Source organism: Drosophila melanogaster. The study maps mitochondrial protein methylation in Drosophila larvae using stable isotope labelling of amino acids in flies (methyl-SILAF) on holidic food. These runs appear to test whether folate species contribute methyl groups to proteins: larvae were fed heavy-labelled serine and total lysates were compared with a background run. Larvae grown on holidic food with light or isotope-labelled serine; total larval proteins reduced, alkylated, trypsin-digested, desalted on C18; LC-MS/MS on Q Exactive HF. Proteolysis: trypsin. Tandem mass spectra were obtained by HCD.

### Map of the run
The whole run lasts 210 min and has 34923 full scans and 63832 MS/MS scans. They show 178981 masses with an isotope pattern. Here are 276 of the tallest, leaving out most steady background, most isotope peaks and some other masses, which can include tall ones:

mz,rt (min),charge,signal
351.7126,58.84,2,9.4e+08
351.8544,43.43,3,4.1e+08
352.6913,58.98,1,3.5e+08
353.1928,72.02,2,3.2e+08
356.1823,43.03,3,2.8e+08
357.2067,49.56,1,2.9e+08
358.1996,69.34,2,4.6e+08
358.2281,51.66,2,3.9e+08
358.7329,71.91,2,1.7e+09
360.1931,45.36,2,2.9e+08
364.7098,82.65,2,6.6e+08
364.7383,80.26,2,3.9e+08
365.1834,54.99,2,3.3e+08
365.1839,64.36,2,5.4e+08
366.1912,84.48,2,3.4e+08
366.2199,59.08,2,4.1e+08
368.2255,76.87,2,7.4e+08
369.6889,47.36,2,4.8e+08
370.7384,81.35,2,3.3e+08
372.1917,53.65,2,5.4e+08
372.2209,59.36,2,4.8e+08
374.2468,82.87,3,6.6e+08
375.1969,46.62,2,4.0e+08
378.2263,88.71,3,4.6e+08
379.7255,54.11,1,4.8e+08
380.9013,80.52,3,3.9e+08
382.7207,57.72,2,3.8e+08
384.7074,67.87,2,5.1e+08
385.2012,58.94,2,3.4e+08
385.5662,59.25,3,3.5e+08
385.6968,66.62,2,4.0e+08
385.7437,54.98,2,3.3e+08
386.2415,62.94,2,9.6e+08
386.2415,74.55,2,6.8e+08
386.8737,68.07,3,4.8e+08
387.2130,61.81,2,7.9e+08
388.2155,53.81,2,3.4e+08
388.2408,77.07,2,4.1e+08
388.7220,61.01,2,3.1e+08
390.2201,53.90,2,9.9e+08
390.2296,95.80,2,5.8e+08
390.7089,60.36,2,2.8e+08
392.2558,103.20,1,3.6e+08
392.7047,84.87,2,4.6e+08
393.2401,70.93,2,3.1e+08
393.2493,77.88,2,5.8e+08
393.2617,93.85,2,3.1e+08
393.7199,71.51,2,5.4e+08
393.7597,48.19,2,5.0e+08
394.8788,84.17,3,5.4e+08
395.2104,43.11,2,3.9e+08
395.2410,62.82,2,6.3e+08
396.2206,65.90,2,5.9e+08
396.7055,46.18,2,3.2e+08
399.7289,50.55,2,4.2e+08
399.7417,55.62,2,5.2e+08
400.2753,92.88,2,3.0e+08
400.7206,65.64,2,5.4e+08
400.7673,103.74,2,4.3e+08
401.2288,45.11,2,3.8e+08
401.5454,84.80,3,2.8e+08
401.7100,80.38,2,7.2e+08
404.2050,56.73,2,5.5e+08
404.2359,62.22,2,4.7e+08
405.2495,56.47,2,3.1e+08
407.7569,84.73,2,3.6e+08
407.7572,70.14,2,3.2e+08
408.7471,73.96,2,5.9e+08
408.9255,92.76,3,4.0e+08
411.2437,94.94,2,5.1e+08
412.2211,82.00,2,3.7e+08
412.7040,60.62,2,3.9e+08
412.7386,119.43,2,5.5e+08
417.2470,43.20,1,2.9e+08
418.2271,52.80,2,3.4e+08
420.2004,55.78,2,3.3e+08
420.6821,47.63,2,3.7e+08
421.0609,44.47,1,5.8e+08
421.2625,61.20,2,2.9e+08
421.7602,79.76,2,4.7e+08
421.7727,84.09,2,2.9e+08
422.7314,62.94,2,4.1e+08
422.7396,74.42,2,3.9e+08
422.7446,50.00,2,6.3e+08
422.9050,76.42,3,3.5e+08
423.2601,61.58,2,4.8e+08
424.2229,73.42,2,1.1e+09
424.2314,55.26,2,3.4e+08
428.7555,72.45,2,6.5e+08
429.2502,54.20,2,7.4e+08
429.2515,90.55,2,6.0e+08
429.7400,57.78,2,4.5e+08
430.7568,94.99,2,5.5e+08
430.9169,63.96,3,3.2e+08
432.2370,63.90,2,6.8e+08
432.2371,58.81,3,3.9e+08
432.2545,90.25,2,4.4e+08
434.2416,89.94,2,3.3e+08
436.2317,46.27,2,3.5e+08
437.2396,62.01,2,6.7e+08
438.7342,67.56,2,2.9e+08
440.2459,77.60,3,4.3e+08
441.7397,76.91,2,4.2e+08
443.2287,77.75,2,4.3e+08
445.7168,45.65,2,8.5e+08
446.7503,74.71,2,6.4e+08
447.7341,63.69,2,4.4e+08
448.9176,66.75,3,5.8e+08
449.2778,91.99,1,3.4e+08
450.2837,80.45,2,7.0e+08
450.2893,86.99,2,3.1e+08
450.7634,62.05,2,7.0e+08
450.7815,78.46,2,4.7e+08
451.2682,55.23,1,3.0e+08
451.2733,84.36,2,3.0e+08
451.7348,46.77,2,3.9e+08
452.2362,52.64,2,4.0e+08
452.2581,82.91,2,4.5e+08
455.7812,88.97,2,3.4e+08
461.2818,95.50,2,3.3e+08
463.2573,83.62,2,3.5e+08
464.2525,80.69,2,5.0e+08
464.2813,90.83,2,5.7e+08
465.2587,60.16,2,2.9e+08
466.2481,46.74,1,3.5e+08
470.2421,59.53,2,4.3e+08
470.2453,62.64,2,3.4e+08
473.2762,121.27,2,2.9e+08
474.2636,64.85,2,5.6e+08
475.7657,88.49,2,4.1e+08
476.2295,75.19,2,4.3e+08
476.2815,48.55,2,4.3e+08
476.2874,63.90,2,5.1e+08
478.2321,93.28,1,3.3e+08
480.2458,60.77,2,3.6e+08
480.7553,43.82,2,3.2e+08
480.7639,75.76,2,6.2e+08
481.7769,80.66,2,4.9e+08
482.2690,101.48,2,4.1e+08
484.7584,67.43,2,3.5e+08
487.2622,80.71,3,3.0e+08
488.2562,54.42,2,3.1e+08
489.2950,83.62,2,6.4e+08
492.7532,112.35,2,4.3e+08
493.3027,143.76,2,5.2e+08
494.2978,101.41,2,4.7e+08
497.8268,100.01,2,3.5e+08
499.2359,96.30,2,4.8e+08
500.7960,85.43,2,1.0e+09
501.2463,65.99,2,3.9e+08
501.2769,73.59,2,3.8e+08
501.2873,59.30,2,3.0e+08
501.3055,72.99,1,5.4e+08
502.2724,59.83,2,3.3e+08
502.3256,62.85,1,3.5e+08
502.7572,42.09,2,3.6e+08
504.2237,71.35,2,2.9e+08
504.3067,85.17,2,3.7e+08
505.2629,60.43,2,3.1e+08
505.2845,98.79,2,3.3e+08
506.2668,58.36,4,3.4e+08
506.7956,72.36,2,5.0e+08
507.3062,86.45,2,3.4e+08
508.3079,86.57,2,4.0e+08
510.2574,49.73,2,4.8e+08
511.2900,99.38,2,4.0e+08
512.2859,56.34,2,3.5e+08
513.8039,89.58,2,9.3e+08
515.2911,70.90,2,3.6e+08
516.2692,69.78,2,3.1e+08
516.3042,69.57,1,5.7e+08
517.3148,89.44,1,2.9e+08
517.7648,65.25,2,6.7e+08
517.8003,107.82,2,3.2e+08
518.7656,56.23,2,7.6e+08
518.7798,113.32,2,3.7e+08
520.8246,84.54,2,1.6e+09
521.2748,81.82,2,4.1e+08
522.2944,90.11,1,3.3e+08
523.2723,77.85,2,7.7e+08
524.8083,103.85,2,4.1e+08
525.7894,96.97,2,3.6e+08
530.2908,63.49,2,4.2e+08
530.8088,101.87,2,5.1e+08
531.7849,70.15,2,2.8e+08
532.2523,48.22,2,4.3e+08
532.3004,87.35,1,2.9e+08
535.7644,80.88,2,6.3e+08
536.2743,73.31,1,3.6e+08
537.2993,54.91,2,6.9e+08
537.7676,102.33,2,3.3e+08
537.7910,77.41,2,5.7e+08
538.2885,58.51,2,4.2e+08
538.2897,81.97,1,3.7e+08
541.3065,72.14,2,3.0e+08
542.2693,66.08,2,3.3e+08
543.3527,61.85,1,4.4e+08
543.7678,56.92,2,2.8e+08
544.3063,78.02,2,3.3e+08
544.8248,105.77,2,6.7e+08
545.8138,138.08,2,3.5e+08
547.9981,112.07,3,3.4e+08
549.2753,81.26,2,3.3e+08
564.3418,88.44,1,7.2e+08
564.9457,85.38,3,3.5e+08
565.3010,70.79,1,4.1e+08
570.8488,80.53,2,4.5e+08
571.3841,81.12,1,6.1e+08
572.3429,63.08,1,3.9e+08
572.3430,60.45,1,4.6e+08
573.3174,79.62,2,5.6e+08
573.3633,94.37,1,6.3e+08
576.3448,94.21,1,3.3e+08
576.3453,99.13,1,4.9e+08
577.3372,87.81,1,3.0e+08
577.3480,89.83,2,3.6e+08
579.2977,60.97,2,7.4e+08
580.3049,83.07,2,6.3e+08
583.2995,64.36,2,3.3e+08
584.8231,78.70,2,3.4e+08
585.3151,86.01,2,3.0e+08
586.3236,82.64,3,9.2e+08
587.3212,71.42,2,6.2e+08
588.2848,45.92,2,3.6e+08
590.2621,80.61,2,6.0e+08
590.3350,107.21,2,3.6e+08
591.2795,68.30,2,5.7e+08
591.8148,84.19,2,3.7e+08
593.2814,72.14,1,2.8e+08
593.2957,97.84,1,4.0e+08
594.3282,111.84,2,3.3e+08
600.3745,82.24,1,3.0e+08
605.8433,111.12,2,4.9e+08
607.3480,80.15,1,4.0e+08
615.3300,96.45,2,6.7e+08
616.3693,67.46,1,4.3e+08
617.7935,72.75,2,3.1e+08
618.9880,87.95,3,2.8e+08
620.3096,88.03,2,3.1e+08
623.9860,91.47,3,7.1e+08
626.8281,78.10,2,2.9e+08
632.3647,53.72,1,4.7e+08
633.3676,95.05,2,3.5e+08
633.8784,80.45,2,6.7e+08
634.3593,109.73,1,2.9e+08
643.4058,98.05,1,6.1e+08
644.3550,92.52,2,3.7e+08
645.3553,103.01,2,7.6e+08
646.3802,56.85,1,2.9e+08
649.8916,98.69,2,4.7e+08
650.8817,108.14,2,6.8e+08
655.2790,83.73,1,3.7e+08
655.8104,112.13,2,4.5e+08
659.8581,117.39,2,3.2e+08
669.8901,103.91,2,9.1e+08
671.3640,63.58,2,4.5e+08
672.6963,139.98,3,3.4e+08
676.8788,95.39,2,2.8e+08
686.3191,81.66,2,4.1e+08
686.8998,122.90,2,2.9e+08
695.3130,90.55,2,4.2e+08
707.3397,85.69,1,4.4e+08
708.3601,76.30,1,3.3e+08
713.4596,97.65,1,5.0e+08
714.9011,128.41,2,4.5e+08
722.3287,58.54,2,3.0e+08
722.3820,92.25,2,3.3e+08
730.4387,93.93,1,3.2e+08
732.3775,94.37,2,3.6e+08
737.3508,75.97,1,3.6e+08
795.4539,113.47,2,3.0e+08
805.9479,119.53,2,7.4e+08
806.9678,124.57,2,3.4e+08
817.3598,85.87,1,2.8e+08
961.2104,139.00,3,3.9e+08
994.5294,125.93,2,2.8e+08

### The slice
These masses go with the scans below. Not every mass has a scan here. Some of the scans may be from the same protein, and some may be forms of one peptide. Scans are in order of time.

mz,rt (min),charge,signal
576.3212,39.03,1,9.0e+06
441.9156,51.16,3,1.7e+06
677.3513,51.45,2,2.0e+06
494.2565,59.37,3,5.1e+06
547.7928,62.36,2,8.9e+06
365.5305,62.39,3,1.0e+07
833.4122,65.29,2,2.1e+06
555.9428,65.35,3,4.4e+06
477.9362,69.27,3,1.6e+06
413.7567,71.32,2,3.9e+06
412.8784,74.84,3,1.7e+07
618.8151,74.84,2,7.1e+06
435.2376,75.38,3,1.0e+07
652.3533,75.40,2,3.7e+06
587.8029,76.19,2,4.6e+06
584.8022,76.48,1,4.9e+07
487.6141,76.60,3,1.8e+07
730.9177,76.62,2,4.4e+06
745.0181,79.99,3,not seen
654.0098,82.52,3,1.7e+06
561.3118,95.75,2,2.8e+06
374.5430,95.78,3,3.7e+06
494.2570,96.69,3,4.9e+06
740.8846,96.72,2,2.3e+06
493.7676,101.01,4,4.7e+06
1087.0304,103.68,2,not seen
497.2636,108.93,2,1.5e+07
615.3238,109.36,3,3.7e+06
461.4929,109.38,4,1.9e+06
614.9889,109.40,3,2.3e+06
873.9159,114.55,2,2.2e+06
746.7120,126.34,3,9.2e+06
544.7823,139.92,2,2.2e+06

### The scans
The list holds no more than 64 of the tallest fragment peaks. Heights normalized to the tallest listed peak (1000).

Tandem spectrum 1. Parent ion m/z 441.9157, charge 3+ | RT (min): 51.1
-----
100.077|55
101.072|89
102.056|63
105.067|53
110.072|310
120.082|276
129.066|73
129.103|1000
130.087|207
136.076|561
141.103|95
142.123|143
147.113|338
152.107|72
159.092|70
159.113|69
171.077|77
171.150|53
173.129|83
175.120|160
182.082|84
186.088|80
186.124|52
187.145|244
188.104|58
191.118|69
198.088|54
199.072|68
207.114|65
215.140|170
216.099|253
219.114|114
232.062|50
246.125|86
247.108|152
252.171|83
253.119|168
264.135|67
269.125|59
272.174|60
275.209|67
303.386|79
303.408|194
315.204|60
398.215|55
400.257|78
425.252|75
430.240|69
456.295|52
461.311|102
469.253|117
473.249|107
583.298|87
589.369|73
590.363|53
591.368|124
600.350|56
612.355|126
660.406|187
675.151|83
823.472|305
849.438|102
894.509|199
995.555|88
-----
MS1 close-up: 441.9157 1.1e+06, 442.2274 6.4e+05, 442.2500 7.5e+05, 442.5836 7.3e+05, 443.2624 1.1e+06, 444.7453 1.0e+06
Peptide: LTNTAYAQSVKK (near certain, 99%)
Protein: Large ribosomal subunit protein mL46 (mRpL46, Q9W086)
Fragment matches: 129.103 y1-H2O+, 136.076 imm. Y, 147.113 y1+, 823.472 y7+, 187.145 a2+, 130.087 y1-NH3+, 894.509 y8+, 660.406 y6+, 215.140 b2+, 461.311 y4+, 101.072 imm. Q, 995.555 y9+, 589.369 y5+, 275.209 y2+, 315.204 int(SVK)

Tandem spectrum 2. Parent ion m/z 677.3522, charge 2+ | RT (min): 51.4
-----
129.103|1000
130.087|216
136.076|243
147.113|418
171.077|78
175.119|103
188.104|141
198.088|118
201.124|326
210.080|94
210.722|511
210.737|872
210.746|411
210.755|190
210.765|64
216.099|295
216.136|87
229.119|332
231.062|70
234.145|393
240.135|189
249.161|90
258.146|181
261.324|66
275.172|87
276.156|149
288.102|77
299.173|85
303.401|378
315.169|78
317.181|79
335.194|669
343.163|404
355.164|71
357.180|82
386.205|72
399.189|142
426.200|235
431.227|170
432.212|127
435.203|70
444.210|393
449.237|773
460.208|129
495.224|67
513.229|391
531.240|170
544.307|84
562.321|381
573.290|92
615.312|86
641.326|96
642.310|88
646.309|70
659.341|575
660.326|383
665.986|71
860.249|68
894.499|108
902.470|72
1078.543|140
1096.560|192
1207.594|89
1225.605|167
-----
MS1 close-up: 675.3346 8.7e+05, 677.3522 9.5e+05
Peptide: KESDVKEYVEK (likely, 80%); something else (long shot, 20%)
Protein: Cytochrome c oxidase assembly factor 7 homolog (Coa7, Q9W5N0), if the peptide is right
Fragment matches: 129.103 y1-H2O+, 147.113 y1+, 136.076 imm. Y, 130.087 y1-NH3+, 1096.560 y9+, 240.135 b2-H2O+, 258.146 b2+, 1225.605 y10+, 276.156 y2+, 1078.543 b9+, 460.208 b4+, 432.212 a4+, 894.499 y7+, 1207.594 b10+, 317.181 a3+

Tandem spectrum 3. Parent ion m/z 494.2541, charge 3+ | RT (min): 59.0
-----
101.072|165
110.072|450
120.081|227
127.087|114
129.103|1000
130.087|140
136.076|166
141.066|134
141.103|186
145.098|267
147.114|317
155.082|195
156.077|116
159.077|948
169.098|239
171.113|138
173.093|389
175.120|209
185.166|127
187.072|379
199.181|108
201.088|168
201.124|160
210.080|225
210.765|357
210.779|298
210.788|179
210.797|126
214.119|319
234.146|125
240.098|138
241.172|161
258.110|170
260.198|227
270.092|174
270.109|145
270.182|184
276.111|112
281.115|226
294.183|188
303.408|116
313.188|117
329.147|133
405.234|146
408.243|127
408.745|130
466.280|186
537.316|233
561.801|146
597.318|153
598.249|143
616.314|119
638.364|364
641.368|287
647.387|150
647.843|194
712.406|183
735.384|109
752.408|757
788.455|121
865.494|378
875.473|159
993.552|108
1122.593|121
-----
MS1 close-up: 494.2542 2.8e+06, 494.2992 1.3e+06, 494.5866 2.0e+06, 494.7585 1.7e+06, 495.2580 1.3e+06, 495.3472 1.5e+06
Peptide: DATAEQINTAYRK (near certain, 99%)
Protein: LD27406p (Dmel\CG8531, Q7K0W1)
Fragment matches: 129.103 y1-H2O+, 159.077 a2+, 752.408 y6+, 187.072 b2+, 865.494 y7+, 638.364 y5+, 147.114 y1+, 537.316 y4+, 647.843 y11++, 466.280 y3+, 136.076 imm. Y, 101.072 imm. Q, 597.318 y10++, 561.801 y9++, 270.109 b3-H2O+, 598.249 b6-H2O+, 130.087 y1-NH3+, 329.147 int(AEQ), 1122.593 y9+, 735.384 y6-NH3+, 993.552 y8+

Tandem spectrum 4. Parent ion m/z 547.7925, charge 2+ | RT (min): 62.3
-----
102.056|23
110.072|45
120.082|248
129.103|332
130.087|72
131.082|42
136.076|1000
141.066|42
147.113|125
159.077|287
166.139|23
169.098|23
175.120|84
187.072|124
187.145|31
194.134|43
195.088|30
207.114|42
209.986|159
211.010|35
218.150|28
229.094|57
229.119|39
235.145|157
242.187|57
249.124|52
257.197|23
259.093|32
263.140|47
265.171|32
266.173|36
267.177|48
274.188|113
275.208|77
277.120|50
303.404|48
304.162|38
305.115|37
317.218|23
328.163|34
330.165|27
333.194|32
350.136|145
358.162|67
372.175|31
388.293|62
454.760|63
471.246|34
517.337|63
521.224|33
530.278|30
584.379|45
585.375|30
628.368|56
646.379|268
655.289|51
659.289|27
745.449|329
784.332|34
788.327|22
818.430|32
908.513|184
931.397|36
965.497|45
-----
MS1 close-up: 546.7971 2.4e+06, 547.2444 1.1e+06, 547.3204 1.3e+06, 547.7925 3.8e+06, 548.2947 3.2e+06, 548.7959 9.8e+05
Peptide: DAYVEELKK (near certain, 99%)
Protein: Large ribosomal subunit protein mL46 (mRpL46, Q9W086)
Fragment matches: 136.076 imm. Y, 129.103 y1-H2O+, 745.449 y6+, 159.077 a2+, 646.379 y5+, 908.513 y7+, 235.145 int(YV-CO), 350.136 b3+, 147.113 y1+, 187.072 b2+, 275.208 y2+, 130.087 y1-NH3+, 358.162 int(VEE), 517.337 y4+, 454.760 y7++, 388.293 y3+, 242.187 int(LK), 628.368 y5-H2O+, 263.140 int(YV), 229.119 int(VE), 471.246 int(VEEL), 521.224 int(YVEE), 259.093 int(EE), 372.175 int(EEL), 102.056 imm. E, 257.197 y2-H2O+

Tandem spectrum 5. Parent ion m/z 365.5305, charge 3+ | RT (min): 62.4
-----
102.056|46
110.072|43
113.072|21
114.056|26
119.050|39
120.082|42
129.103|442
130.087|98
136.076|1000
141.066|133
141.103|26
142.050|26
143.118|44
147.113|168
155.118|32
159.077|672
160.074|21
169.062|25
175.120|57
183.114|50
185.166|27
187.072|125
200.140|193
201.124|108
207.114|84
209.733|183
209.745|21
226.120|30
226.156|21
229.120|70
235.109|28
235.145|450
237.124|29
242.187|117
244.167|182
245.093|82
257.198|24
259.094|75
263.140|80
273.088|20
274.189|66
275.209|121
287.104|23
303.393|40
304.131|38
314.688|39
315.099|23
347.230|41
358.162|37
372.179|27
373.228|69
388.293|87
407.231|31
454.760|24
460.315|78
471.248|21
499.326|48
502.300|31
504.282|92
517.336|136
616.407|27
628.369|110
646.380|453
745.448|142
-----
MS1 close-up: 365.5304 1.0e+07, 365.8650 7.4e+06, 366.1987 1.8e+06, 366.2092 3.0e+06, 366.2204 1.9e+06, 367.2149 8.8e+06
The same neutral mass as scan 4, at another charge and at about the same time. The peaks in common include scan 4's b2+, y1+, y2+, y3+, y4+, y5+, y6+ and y7++.
Peptide: DAYVEELKK (near certain, 99%)
Protein: Large ribosomal subunit protein mL46 (mRpL46, Q9W086)
Fragment matches: 136.076 imm. Y, 159.077 a2+, 646.380 y5+, 235.145 int(YV-CO), 129.103 y1-H2O+, 147.113 y1+, 745.448 y6+, 517.336 y4+, 187.072 b2+, 275.209 y2+, 242.187 int(LK), 628.369 y5-H2O+, 201.124 int(VE-CO), 130.087 y1-NH3+, 388.293 y3+, 207.114 int(AY-CO), 263.140 int(YV), 259.094 int(EE), 229.120 int(VE), 373.228 y6++, 499.326 y4-H2O+, 102.056 imm. E, 314.688 y5-H2O++, 358.162 int(VEE), 235.109 int(AY), 372.179 int(EEL), 169.062 b2-H2O+, 454.760 y7++, 257.198 y2-H2O+, 471.248 int(VEEL)

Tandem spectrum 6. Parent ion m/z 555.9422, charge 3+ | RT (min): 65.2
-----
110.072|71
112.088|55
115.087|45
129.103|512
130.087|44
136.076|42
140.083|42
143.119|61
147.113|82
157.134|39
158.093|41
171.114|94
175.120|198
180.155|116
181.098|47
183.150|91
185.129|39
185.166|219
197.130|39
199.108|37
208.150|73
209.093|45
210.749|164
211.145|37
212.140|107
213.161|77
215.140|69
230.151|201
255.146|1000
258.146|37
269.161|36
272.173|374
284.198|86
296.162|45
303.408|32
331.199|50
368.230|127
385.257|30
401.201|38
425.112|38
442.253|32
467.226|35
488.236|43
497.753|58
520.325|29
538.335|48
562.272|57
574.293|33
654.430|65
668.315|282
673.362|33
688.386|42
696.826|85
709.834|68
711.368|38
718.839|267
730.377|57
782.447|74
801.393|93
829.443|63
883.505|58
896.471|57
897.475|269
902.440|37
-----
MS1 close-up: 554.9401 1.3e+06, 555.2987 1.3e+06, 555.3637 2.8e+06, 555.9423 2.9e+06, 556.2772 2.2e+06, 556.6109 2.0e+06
Peptide: TKTPDEIREEYER (near certain, 99%)
Protein: LD27406p (Dmel\CG8531, Q7K0W1)
Fragment matches: 668.315 y10++, 718.839 y11++, 230.151 b2+, 175.120 y1+, 212.140 b2-H2O+, 709.834 y11-H2O++, 497.753 y7++, 562.272 y8++, 112.088 imm. R-NH3, 331.199 b3+, 136.076 imm. Y, 158.093 y1-NH3+, 467.226 y3+

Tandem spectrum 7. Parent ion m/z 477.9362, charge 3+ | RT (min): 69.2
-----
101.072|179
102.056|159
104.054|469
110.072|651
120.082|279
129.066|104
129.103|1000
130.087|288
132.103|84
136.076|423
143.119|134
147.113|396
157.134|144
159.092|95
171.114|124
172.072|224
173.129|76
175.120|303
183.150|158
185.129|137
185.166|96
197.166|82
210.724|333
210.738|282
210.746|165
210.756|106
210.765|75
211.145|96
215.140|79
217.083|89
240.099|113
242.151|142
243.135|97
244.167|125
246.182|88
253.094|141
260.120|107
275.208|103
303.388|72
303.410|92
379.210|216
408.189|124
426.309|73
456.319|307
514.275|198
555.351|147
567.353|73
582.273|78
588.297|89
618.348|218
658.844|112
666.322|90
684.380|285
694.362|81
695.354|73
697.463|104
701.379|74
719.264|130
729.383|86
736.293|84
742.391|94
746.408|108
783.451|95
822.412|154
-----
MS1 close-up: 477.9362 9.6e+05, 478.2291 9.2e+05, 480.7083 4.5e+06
Peptide: KLALEMQDEVKK (near certain, 99%)
Protein: Cytochrome c oxidase assembly factor 7 homolog (Coa7, Q9W5N0)
Fragment matches: 129.103 y1-H2O+, 104.054 imm. M, 147.113 y1+, 130.087 y1-NH3+, 618.348 y5+, 101.072 imm. Q, 102.056 imm. E, 555.351 b5+, 746.408 y6+, 275.208 y2+, 729.383 y6-NH3+, 426.309 b4+

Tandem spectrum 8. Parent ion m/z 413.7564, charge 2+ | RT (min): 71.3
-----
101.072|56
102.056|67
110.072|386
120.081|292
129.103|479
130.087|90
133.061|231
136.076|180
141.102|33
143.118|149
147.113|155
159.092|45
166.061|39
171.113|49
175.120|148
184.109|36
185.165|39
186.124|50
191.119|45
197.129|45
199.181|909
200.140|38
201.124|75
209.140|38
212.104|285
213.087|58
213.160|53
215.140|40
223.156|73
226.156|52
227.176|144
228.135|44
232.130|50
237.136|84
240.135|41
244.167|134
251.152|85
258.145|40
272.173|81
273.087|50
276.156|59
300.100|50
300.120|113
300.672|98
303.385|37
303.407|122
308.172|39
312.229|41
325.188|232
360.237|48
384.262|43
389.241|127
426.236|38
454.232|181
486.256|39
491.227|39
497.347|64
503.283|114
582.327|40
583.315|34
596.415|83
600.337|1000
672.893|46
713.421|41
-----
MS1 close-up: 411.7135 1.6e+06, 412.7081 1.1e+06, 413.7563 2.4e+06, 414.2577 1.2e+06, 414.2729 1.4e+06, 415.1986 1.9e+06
Peptide: IIPNLEK (near certain, 99%)
Protein: Dimethyladenosine transferase 2, mitochondrial (mtTFB2, Q9VH38)
Fragment matches: 600.337 y5+, 199.181 a2+, 129.103 y1-H2O+, 325.188 int(IPN), 454.232 int(PNLE), 147.113 y1+, 227.176 b2+, 389.241 y3+, 503.283 y4+, 300.672 y5++, 130.087 y1-NH3+, 102.056 imm. E, 276.156 y2+, 713.421 y6+, 258.145 y2-H2O+, 582.327 y5-H2O+, 486.256 y4-NH3+, 583.315 y5-NH3+

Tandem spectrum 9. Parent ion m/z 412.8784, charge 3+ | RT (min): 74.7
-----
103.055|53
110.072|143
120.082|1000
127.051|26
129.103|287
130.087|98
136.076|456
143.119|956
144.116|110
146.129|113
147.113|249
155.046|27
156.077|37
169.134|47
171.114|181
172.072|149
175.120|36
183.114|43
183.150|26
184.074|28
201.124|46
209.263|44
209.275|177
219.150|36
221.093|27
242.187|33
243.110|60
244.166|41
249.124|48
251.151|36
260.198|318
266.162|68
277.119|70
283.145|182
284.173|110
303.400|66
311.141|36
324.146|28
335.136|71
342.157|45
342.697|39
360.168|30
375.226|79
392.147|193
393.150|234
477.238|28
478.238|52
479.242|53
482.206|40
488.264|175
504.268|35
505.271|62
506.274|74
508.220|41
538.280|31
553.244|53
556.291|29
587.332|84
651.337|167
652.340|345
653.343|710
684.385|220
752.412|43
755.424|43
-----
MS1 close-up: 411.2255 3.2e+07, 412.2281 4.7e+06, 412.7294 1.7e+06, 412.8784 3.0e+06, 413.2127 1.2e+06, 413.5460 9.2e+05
Peptide: FYGNAPVGFHK (near certain, 99%)
Protein: Large ribosomal subunit protein mL46 (mRpL46, Q9W086)
Fragment matches: 120.082 imm. F, 136.076 imm. Y, 129.103 y1-H2O+, 147.113 y1+, 684.385 y6+, 283.145 a2+, 488.264 y4+, 110.072 imm. H, 284.173 y2+, 130.087 y1-NH3+, 587.332 y5+, 335.136 int(YGN), 266.162 y2-H2O+, 243.110 int(GNA), 553.244 b5+, 342.157 int(GFH), 755.424 y7+, 482.206 b4+, 342.697 y6++, 311.141 b2+, 538.280 int(PVGFH)

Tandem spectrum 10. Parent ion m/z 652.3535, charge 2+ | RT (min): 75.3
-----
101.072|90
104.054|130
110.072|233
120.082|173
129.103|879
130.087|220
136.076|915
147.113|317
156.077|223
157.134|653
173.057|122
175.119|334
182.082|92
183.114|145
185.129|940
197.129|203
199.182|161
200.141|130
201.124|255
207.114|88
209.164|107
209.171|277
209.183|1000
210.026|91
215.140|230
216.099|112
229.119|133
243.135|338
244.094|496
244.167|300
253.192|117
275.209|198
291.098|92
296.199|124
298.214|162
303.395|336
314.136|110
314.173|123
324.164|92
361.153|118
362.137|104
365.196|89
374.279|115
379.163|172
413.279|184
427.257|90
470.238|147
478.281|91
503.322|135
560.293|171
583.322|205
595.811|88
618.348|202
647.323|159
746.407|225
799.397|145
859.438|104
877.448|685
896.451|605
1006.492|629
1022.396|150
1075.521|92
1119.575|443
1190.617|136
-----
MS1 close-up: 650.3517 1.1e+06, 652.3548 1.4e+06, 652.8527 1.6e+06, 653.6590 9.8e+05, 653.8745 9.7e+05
Against scan 7, the neutral mass is about 128.09 Da lighter. Shared peaks include that scan's y1+, y2+, y5+ and y6+. Moved by the same mass: scan 7's b4+ to 298.214 (b3+ here), b5+ to 427.257 (b4+ here).
Peptide: LALEMQDEVKK (near certain, 99%)
Protein: Cytochrome c oxidase assembly factor 7 homolog (Coa7, Q9W5N0)
Fragment matches: 185.129 b2+, 129.103 y1-H2O+, 877.448 y7+, 157.134 a2+, 1006.492 y8+, 1119.575 y9+, 147.113 y1+, 746.407 y6+, 130.087 y1-NH3+, 618.348 y5+, 275.209 y2+, 560.293 y9++, 298.214 b3+, 1190.617 y10+, 503.322 y4+, 104.054 imm. M, 314.173 int(ALE), 374.279 y3+, 859.438 y7-H2O+, 427.257 b4+, 101.072 imm. Q, 365.196 y6-NH3++, 595.811 y10++

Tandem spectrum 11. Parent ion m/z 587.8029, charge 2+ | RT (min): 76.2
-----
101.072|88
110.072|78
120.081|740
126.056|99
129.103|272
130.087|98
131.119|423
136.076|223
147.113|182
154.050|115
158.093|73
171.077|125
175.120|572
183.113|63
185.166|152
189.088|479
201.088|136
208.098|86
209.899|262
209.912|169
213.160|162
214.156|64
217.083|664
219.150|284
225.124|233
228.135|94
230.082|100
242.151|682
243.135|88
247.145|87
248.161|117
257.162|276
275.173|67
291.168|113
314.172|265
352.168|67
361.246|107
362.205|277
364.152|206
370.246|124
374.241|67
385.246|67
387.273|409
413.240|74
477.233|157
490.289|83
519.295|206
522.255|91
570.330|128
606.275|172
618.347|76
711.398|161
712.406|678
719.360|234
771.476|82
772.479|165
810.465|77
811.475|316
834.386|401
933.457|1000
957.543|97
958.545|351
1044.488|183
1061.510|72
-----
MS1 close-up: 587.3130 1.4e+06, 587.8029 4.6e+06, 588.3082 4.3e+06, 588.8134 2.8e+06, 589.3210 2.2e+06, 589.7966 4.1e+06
Peptide: IQVDLEDAGSK (near certain, 99%)
Protein: Large ribosomal subunit protein mL46 (mRpL46, Q9W086)
Fragment matches: 933.457 y9+, 242.151 b2+, 834.386 y8+, 362.205 y4+, 129.103 y1-H2O+, 719.360 y7+, 225.124 b2-NH3+, 1044.488 y10-NH3+, 147.113 y1+, 606.275 y6+, 477.233 y5+, 291.168 y3+, 130.087 y1-NH3+, 522.255 y10-H2O++, 101.072 imm. Q, 1061.510 y10+, 214.156 a2+

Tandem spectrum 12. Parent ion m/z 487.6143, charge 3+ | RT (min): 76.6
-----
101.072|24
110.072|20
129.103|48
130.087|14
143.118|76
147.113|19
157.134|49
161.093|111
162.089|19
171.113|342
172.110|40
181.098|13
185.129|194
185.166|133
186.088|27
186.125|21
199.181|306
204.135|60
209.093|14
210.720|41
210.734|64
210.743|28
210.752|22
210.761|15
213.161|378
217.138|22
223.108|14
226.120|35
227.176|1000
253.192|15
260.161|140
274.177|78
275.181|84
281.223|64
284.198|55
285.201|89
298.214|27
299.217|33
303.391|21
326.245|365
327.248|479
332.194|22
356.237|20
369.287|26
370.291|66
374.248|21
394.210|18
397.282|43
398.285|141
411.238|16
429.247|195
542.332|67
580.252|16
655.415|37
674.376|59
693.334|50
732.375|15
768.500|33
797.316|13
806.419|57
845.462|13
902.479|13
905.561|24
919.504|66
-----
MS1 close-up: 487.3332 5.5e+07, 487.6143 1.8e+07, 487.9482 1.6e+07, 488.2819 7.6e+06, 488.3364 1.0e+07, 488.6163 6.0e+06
Peptide: LGQQEHLILPQGK (near certain, 99%)
Protein: Large ribosomal subunit protein mL46 (mRpL46, Q9W086)
Fragment matches: 171.113 b2+, 429.247 y4+, 143.118 a2+, 542.332 y5+, 919.504 b8+, 204.135 y2+, 674.376 y12++, 806.419 b7+, 693.334 b6+, 129.103 y1-H2O+, 655.415 y6+, 768.500 y7+, 905.561 y8+, 101.072 imm. Q, 332.194 y3+, 186.125 y2-H2O+, 110.072 imm. H, 147.113 y1+, 411.238 y4-H2O+, 130.087 y1-NH3+, 902.479 b8-NH3+

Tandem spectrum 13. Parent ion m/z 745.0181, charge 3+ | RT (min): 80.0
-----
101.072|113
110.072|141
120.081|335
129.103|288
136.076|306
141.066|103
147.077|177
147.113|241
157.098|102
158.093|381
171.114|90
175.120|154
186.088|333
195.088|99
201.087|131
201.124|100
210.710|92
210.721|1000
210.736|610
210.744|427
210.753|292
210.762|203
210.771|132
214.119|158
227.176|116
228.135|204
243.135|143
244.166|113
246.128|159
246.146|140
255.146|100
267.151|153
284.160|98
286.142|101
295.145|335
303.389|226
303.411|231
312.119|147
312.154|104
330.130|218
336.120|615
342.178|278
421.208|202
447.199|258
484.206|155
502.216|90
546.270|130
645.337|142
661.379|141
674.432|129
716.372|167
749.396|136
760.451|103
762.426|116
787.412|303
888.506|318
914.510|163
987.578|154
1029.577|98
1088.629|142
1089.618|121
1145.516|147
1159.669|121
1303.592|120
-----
Peptide: no peptide assigned

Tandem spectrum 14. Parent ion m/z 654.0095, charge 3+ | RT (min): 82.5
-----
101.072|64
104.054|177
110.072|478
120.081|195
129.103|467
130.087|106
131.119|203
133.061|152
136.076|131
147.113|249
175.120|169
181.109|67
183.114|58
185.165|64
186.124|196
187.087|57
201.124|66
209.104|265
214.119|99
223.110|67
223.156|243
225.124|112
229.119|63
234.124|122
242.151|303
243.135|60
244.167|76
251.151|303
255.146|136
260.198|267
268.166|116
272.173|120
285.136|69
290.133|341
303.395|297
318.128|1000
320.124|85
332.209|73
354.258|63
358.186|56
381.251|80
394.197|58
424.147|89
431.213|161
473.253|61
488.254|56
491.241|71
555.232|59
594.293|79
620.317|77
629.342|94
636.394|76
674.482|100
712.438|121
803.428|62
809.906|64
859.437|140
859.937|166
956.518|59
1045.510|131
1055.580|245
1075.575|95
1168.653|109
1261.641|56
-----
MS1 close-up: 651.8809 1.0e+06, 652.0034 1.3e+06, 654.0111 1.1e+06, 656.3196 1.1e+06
Peptide: IQVDLEDAGSKQTAQDLK with an M+1 precursor (very likely, 90%)
Protein: Large ribosomal subunit protein mL46 (mRpL46, Q9W086)
Fragment matches: 129.103 y1-H2O+, 242.151 b2+, 260.198 y2+, 147.113 y1+, 859.937 y16++ iso1, 859.437 y16++, 225.124 b2-NH3+, 130.087 y1-NH3+, 1075.575 y10+, 101.072 imm. Q, 809.906 y15++, 803.428 y7+, 1261.641 y12+

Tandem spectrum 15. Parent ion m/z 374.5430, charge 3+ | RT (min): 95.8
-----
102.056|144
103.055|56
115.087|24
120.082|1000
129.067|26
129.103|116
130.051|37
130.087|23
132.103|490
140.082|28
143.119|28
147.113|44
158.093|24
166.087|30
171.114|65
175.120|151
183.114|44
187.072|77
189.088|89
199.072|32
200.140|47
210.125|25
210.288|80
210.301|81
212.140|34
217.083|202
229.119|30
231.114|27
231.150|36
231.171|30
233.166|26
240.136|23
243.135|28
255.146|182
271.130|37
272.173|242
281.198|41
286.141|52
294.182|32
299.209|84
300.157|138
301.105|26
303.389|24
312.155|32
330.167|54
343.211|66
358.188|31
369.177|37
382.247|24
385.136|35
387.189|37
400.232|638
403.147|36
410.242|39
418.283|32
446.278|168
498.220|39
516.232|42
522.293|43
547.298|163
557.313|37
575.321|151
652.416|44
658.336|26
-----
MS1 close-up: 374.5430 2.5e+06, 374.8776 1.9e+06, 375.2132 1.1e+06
Peptide: KGLFEFGAPR (near certain, 99%)
Protein: GH15104p1 (Dmel\CG42307, B7Z0C9)
Fragment matches: 120.082 imm. F, 400.232 y4+, 272.173 y2+, 255.146 y2-NH3+, 446.278 b4+, 547.298 y5+, 575.321 b5+, 175.120 y1+, 102.056 imm. E, 299.209 b3+, 343.211 y3+, 171.114 int(GL), 281.198 b3-H2O+, 557.313 b5-H2O+, 418.283 a4+, 143.119 int(GL-CO), 658.336 y6-H2O+, 129.067 int(GA), 158.093 y1-NH3+

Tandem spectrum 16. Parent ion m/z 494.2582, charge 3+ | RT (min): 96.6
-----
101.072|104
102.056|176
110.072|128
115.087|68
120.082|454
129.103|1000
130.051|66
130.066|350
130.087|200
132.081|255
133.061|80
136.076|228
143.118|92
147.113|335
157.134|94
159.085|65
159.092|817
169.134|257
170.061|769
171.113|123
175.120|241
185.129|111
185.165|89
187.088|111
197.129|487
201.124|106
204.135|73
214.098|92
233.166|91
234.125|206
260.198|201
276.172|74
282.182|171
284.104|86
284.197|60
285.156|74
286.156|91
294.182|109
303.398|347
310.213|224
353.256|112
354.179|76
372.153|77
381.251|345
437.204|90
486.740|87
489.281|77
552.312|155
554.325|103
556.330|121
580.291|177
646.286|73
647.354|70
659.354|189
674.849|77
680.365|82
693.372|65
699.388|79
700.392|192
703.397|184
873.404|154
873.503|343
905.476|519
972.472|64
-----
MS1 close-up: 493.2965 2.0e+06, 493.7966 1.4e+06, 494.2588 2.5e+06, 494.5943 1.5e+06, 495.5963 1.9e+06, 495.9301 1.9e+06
Peptide: WNFKPQQYEIK (near certain, 99%)
Protein: Cytochrome c oxidase assembly protein COX11, mitochondrial (Cox11, Q9VMQ6)
Fragment matches: 129.103 y1-H2O+, 159.092 imm. W, 905.476 y7+, 120.082 imm. F, 147.113 y1+, 136.076 imm. Y, 260.198 y2+, 130.087 y1-NH3+, 102.056 imm. E, 101.072 imm. Q, 284.104 b2-NH3+, 680.365 y5+, 354.179 int(PQQ), 646.286 int(PQQYE)

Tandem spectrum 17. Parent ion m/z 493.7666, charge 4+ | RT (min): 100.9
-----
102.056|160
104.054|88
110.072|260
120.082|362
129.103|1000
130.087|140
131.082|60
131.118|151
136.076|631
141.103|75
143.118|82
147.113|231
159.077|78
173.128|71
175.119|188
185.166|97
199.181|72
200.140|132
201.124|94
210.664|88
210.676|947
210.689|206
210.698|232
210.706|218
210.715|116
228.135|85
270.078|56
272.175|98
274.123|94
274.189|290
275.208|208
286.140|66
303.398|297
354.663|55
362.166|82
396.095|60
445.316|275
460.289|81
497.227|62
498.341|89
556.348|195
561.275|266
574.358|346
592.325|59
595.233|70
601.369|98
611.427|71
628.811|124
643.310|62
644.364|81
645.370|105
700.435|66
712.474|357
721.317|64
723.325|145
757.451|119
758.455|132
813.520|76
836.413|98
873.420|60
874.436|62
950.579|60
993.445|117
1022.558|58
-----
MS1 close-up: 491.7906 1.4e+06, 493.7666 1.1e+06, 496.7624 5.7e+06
Peptide: KPEAC[Carbamidomethyl]HLLGDYLEGIKK with an M+1 precursor (near certain, 99%)
Protein: Cytochrome c oxidase assembly factor 7 homolog (Coa7, Q9W5N0)
Fragment matches: 129.103 y1-H2O+, 136.076 imm. Y, 574.358 y5+, 445.316 y4+, 561.275 b10++, 110.072 imm. H, 147.113 y1+, 275.208 y2+, 556.348 y5-H2O+, 102.056 imm. E, 723.325 b6+, 130.087 y1-NH3+, 836.413 b7+, 362.166 b6++, 595.233 int(PEAC[Carbamidomethyl]H), 286.140 int(LGD), 1022.558 y9+

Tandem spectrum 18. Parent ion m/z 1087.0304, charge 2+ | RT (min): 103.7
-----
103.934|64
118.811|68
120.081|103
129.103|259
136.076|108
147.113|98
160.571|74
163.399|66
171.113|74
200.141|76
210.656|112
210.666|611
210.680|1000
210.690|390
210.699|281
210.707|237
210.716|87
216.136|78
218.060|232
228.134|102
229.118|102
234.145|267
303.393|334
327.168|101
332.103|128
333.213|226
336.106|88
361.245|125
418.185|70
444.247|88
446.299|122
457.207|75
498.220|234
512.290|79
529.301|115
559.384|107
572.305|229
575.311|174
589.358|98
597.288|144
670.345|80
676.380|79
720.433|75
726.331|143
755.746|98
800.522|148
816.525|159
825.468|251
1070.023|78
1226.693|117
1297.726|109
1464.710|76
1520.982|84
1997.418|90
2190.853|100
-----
Peptide: GC[Carbamidomethyl]NLNDSDAC[Carbamidomethyl]LHSGLLLVSK (near certain, 99%)
Protein: Cytochrome c oxidase assembly factor 7 homolog (Coa7, Q9W5N0)
Fragment matches: 234.145 y2+, 129.103 y1-H2O+, 218.060 b2+, 333.213 y3+, 816.525 y8+, 332.103 b3+, 446.299 y4+, 1226.693 y11+, 1297.726 y12+, 559.384 y5+, 147.113 y1+, 216.136 y2-H2O+

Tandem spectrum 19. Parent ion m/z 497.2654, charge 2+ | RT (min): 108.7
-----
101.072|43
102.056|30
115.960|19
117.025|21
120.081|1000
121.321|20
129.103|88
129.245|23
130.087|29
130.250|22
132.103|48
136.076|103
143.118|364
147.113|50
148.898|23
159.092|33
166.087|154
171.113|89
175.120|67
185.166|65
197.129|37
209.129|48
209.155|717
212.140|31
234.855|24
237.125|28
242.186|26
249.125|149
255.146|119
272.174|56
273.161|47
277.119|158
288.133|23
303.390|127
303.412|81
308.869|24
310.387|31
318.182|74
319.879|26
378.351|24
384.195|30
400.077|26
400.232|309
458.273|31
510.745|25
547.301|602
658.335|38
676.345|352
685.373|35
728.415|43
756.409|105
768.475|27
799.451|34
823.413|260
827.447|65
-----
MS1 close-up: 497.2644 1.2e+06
Relative to scan 15, the neutral mass is about 128.09 Da lighter. The peaks in common include that scan's y1+, y2+, y4+ and y5+. Shifted by that mass: that scan's b3+ to 171.113 (b2+ here), b4+ to 318.182 (b3+ here).
Peptide: GLFEFGAPR (near certain, 99%)
Protein: GH15104p1 (Dmel\CG42307, B7Z0C9)
Fragment matches: 120.081 imm. F, 547.301 y5+, 143.118 a2+, 676.345 y6+, 400.232 y4+, 823.413 y7+, 277.119 int(FE), 249.125 int(FE-CO), 255.146 y2-NH3+, 171.113 b2+, 318.182 b3+, 175.120 y1+, 272.174 y2+, 658.335 y6-H2O+, 102.056 imm. E

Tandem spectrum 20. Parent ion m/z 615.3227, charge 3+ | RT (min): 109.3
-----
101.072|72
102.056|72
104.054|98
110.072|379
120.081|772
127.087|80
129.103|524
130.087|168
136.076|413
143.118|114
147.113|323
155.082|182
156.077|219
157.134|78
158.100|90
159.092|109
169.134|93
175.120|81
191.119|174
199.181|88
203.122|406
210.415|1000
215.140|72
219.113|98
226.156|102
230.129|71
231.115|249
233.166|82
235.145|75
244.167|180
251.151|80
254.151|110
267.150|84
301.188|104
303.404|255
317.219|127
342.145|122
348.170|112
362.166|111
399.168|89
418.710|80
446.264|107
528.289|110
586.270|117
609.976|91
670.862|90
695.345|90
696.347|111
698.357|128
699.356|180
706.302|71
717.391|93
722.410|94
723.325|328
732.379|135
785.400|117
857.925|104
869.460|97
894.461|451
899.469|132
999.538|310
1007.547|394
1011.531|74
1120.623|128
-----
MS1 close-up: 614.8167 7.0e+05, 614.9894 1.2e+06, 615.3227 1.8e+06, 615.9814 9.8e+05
Peptide: KPEAC[Carbamidomethyl]HLLGDYLEGIK with an M+1 precursor (near certain, 99%)
Protein: Cytochrome c oxidase assembly factor 7 homolog (Coa7, Q9W5N0)
Fragment matches: 129.103 y1-H2O+, 894.461 y8+, 136.076 imm. Y, 1007.547 y9+, 110.072 imm. H, 723.325 b6+, 147.113 y1+, 699.356 b12++, 130.087 y1-NH3+, 1120.623 y10+, 317.219 y3+, 586.270 b5+, 362.166 b6++, 446.264 y4+, 857.925 y15++, 226.156 b2+, 722.410 y6+, 418.710 b7++, 102.056 imm. E, 706.302 b6-NH3+

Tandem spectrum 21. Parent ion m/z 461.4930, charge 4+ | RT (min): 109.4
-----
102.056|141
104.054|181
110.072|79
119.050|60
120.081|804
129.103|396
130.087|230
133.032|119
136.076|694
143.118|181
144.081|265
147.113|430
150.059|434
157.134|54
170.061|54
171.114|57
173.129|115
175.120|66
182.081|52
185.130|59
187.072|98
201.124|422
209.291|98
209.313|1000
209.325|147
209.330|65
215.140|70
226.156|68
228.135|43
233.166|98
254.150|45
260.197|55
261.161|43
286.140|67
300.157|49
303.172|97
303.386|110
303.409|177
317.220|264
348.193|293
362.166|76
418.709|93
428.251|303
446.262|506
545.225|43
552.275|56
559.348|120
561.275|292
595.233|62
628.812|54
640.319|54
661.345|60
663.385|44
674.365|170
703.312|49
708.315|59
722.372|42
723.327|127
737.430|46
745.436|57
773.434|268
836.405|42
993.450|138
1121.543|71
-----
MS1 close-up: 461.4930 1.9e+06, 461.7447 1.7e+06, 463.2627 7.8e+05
Peptide: KPEAC[Carbamidomethyl]HLLGDYLEGIK (near certain, 99%)
Protein: Cytochrome c oxidase assembly factor 7 homolog (Coa7, Q9W5N0)
Fragment matches: 136.076 imm. Y, 446.262 y4+, 147.113 y1+, 129.103 y1-H2O+, 428.251 y4-H2O+, 561.275 b10++, 317.220 y3+, 130.087 y1-NH3+, 102.056 imm. E, 723.327 b6+, 559.348 y5+, 418.709 b7++, 110.072 imm. H, 362.166 b6++, 1121.543 b10+, 226.156 b2+, 286.140 int(LGD), 595.233 int(PEAC[Carbamidomethyl]H), 708.315 int(PEAC[Carbamidomethyl]HL), 552.275 b10-H2O++, 260.197 y2+, 300.157 int(LEG), 836.405 b7+

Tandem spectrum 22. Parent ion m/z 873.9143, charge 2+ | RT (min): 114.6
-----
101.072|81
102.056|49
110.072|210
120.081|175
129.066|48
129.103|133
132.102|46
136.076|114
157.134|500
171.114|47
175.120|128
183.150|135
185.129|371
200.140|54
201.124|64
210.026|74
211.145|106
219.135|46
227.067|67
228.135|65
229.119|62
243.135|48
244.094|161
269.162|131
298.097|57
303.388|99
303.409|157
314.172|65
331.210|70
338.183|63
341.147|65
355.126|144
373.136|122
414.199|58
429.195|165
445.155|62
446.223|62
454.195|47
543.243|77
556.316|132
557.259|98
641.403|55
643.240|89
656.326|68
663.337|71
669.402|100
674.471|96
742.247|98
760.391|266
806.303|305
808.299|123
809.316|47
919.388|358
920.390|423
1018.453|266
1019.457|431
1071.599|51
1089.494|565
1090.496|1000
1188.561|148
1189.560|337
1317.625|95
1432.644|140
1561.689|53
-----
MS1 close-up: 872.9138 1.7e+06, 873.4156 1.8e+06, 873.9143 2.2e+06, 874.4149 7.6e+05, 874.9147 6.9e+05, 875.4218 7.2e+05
Peptide: no confident match

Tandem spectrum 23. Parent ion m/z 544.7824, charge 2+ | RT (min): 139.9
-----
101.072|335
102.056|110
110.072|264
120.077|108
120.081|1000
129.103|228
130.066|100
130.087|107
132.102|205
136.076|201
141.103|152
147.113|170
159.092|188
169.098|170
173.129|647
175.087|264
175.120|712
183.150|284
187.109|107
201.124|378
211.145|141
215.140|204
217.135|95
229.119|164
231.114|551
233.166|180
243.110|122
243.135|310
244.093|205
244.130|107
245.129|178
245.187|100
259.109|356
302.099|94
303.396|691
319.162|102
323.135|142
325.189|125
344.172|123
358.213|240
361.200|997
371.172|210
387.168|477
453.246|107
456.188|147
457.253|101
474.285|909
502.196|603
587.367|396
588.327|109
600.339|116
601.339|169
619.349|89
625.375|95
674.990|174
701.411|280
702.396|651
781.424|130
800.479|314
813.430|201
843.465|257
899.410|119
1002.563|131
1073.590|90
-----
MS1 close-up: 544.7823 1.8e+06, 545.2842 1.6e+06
Peptide: [Gln->pyro-Glu]-QFQDLLWR (near certain, 99%)
Protein: Large ribosomal subunit protein mL46 (mRpL46, Q9W086)
Fragment matches: 120.081 imm. F, 361.200 y2+, 474.285 y3+, 175.120 y1+, 702.396 y5+, 502.196 b4+, 231.114 a2+, 387.168 b3+, 587.367 y4+, 201.124 int(DL-CO), 259.109 b2+, 101.072 imm. Q, 244.093 int(QD), 813.430 y6-NH3+, 159.092 imm. W, 229.119 int(DL), 344.172 y2-NH3+, 457.253 y3-NH3+

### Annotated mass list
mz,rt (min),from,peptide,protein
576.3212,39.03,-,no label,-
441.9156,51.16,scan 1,LTNTAYAQSVKK,mRpL46
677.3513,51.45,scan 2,KESDVKEYVEK (uncertain),"Coa7, if the peptide is right"
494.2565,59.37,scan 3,DATAEQINTAYRK,LD27406p (Q7K0W1)
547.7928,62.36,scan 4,DAYVEELKK,mRpL46
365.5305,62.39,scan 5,DAYVEELKK,mRpL46
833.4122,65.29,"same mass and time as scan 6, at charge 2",TKTPDEIREEYER,LD27406p (Q7K0W1)
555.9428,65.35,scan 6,TKTPDEIREEYER,LD27406p (Q7K0W1)
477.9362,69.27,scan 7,KLALEMQDEVKK,Coa7
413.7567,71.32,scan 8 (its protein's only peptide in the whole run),IIPNLEK,mtTFB2 (rests on one peptide)
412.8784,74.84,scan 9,FYGNAPVGFHK,mRpL46
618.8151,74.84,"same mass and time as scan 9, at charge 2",FYGNAPVGFHK,mRpL46
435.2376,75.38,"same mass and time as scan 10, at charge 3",LALEMQDEVKK,Coa7
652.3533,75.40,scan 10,LALEMQDEVKK,Coa7
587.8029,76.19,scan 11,IQVDLEDAGSK,mRpL46
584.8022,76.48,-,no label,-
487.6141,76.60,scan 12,LGQQEHLILPQGK,mRpL46
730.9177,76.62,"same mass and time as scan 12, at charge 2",LGQQEHLILPQGK,mRpL46
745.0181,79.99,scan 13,no label,-
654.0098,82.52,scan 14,IQVDLEDAGSKQTAQDLK with an M+1 precursor,mRpL46
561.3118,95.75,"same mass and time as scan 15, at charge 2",KGLFEFGAPR,GH15104p1 (B7Z0C9)
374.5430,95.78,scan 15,KGLFEFGAPR,GH15104p1 (B7Z0C9)
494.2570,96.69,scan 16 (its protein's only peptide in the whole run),WNFKPQQYEIK,Cox11 (rests on one peptide)
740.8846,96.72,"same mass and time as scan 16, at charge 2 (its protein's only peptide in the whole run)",WNFKPQQYEIK,Cox11 (rests on one peptide)
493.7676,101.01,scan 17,KPEAC[Carbamidomethyl]HLLGDYLEGIKK with an M+1 precursor,Coa7
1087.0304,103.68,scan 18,GC[Carbamidomethyl]NLNDSDAC[Carbamidomethyl]LHSGLLLVSK,Coa7
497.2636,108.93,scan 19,GLFEFGAPR,GH15104p1 (B7Z0C9)
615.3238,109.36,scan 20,KPEAC[Carbamidomethyl]HLLGDYLEGIK with an M+1 precursor,Coa7
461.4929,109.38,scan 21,KPEAC[Carbamidomethyl]HLLGDYLEGIK,Coa7
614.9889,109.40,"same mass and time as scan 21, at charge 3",KPEAC[Carbamidomethyl]HLLGDYLEGIK,Coa7
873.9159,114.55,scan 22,no label,-
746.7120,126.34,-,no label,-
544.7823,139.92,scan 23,[Gln->pyro-Glu]-QFQDLLWR,mRpL46

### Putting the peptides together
- Scans 1, 4, 5, 9, 11, 12, 14 and 23: 7 peptides of Large ribosomal subunit protein mL46 (mRpL46, Q9W086). These scans cover residues 50-57, 87-113, 148-160, 187-197 and 244-255 of its 258 residues.
- Scans 3 and 6: 2 peptides of LD27406p (Dmel\CG8531, Q7K0W1). These scans cover residues 25-37 and 98-110 of its 545 residues.
- Scans 7, 10, 17, 18, 20 and 21: 5 peptides of Cytochrome c oxidase assembly factor 7 homolog (Coa7, Q9W5N0). These scans cover residues 31-47, 99-118 and 240-251 of its 266 residues. Scan 2 may belong here too.
- Scans 15 and 19: 2 peptides of GH15104p1 (Dmel\CG42307, B7Z0C9). These scans cover residues 68-77 of its 95 residues.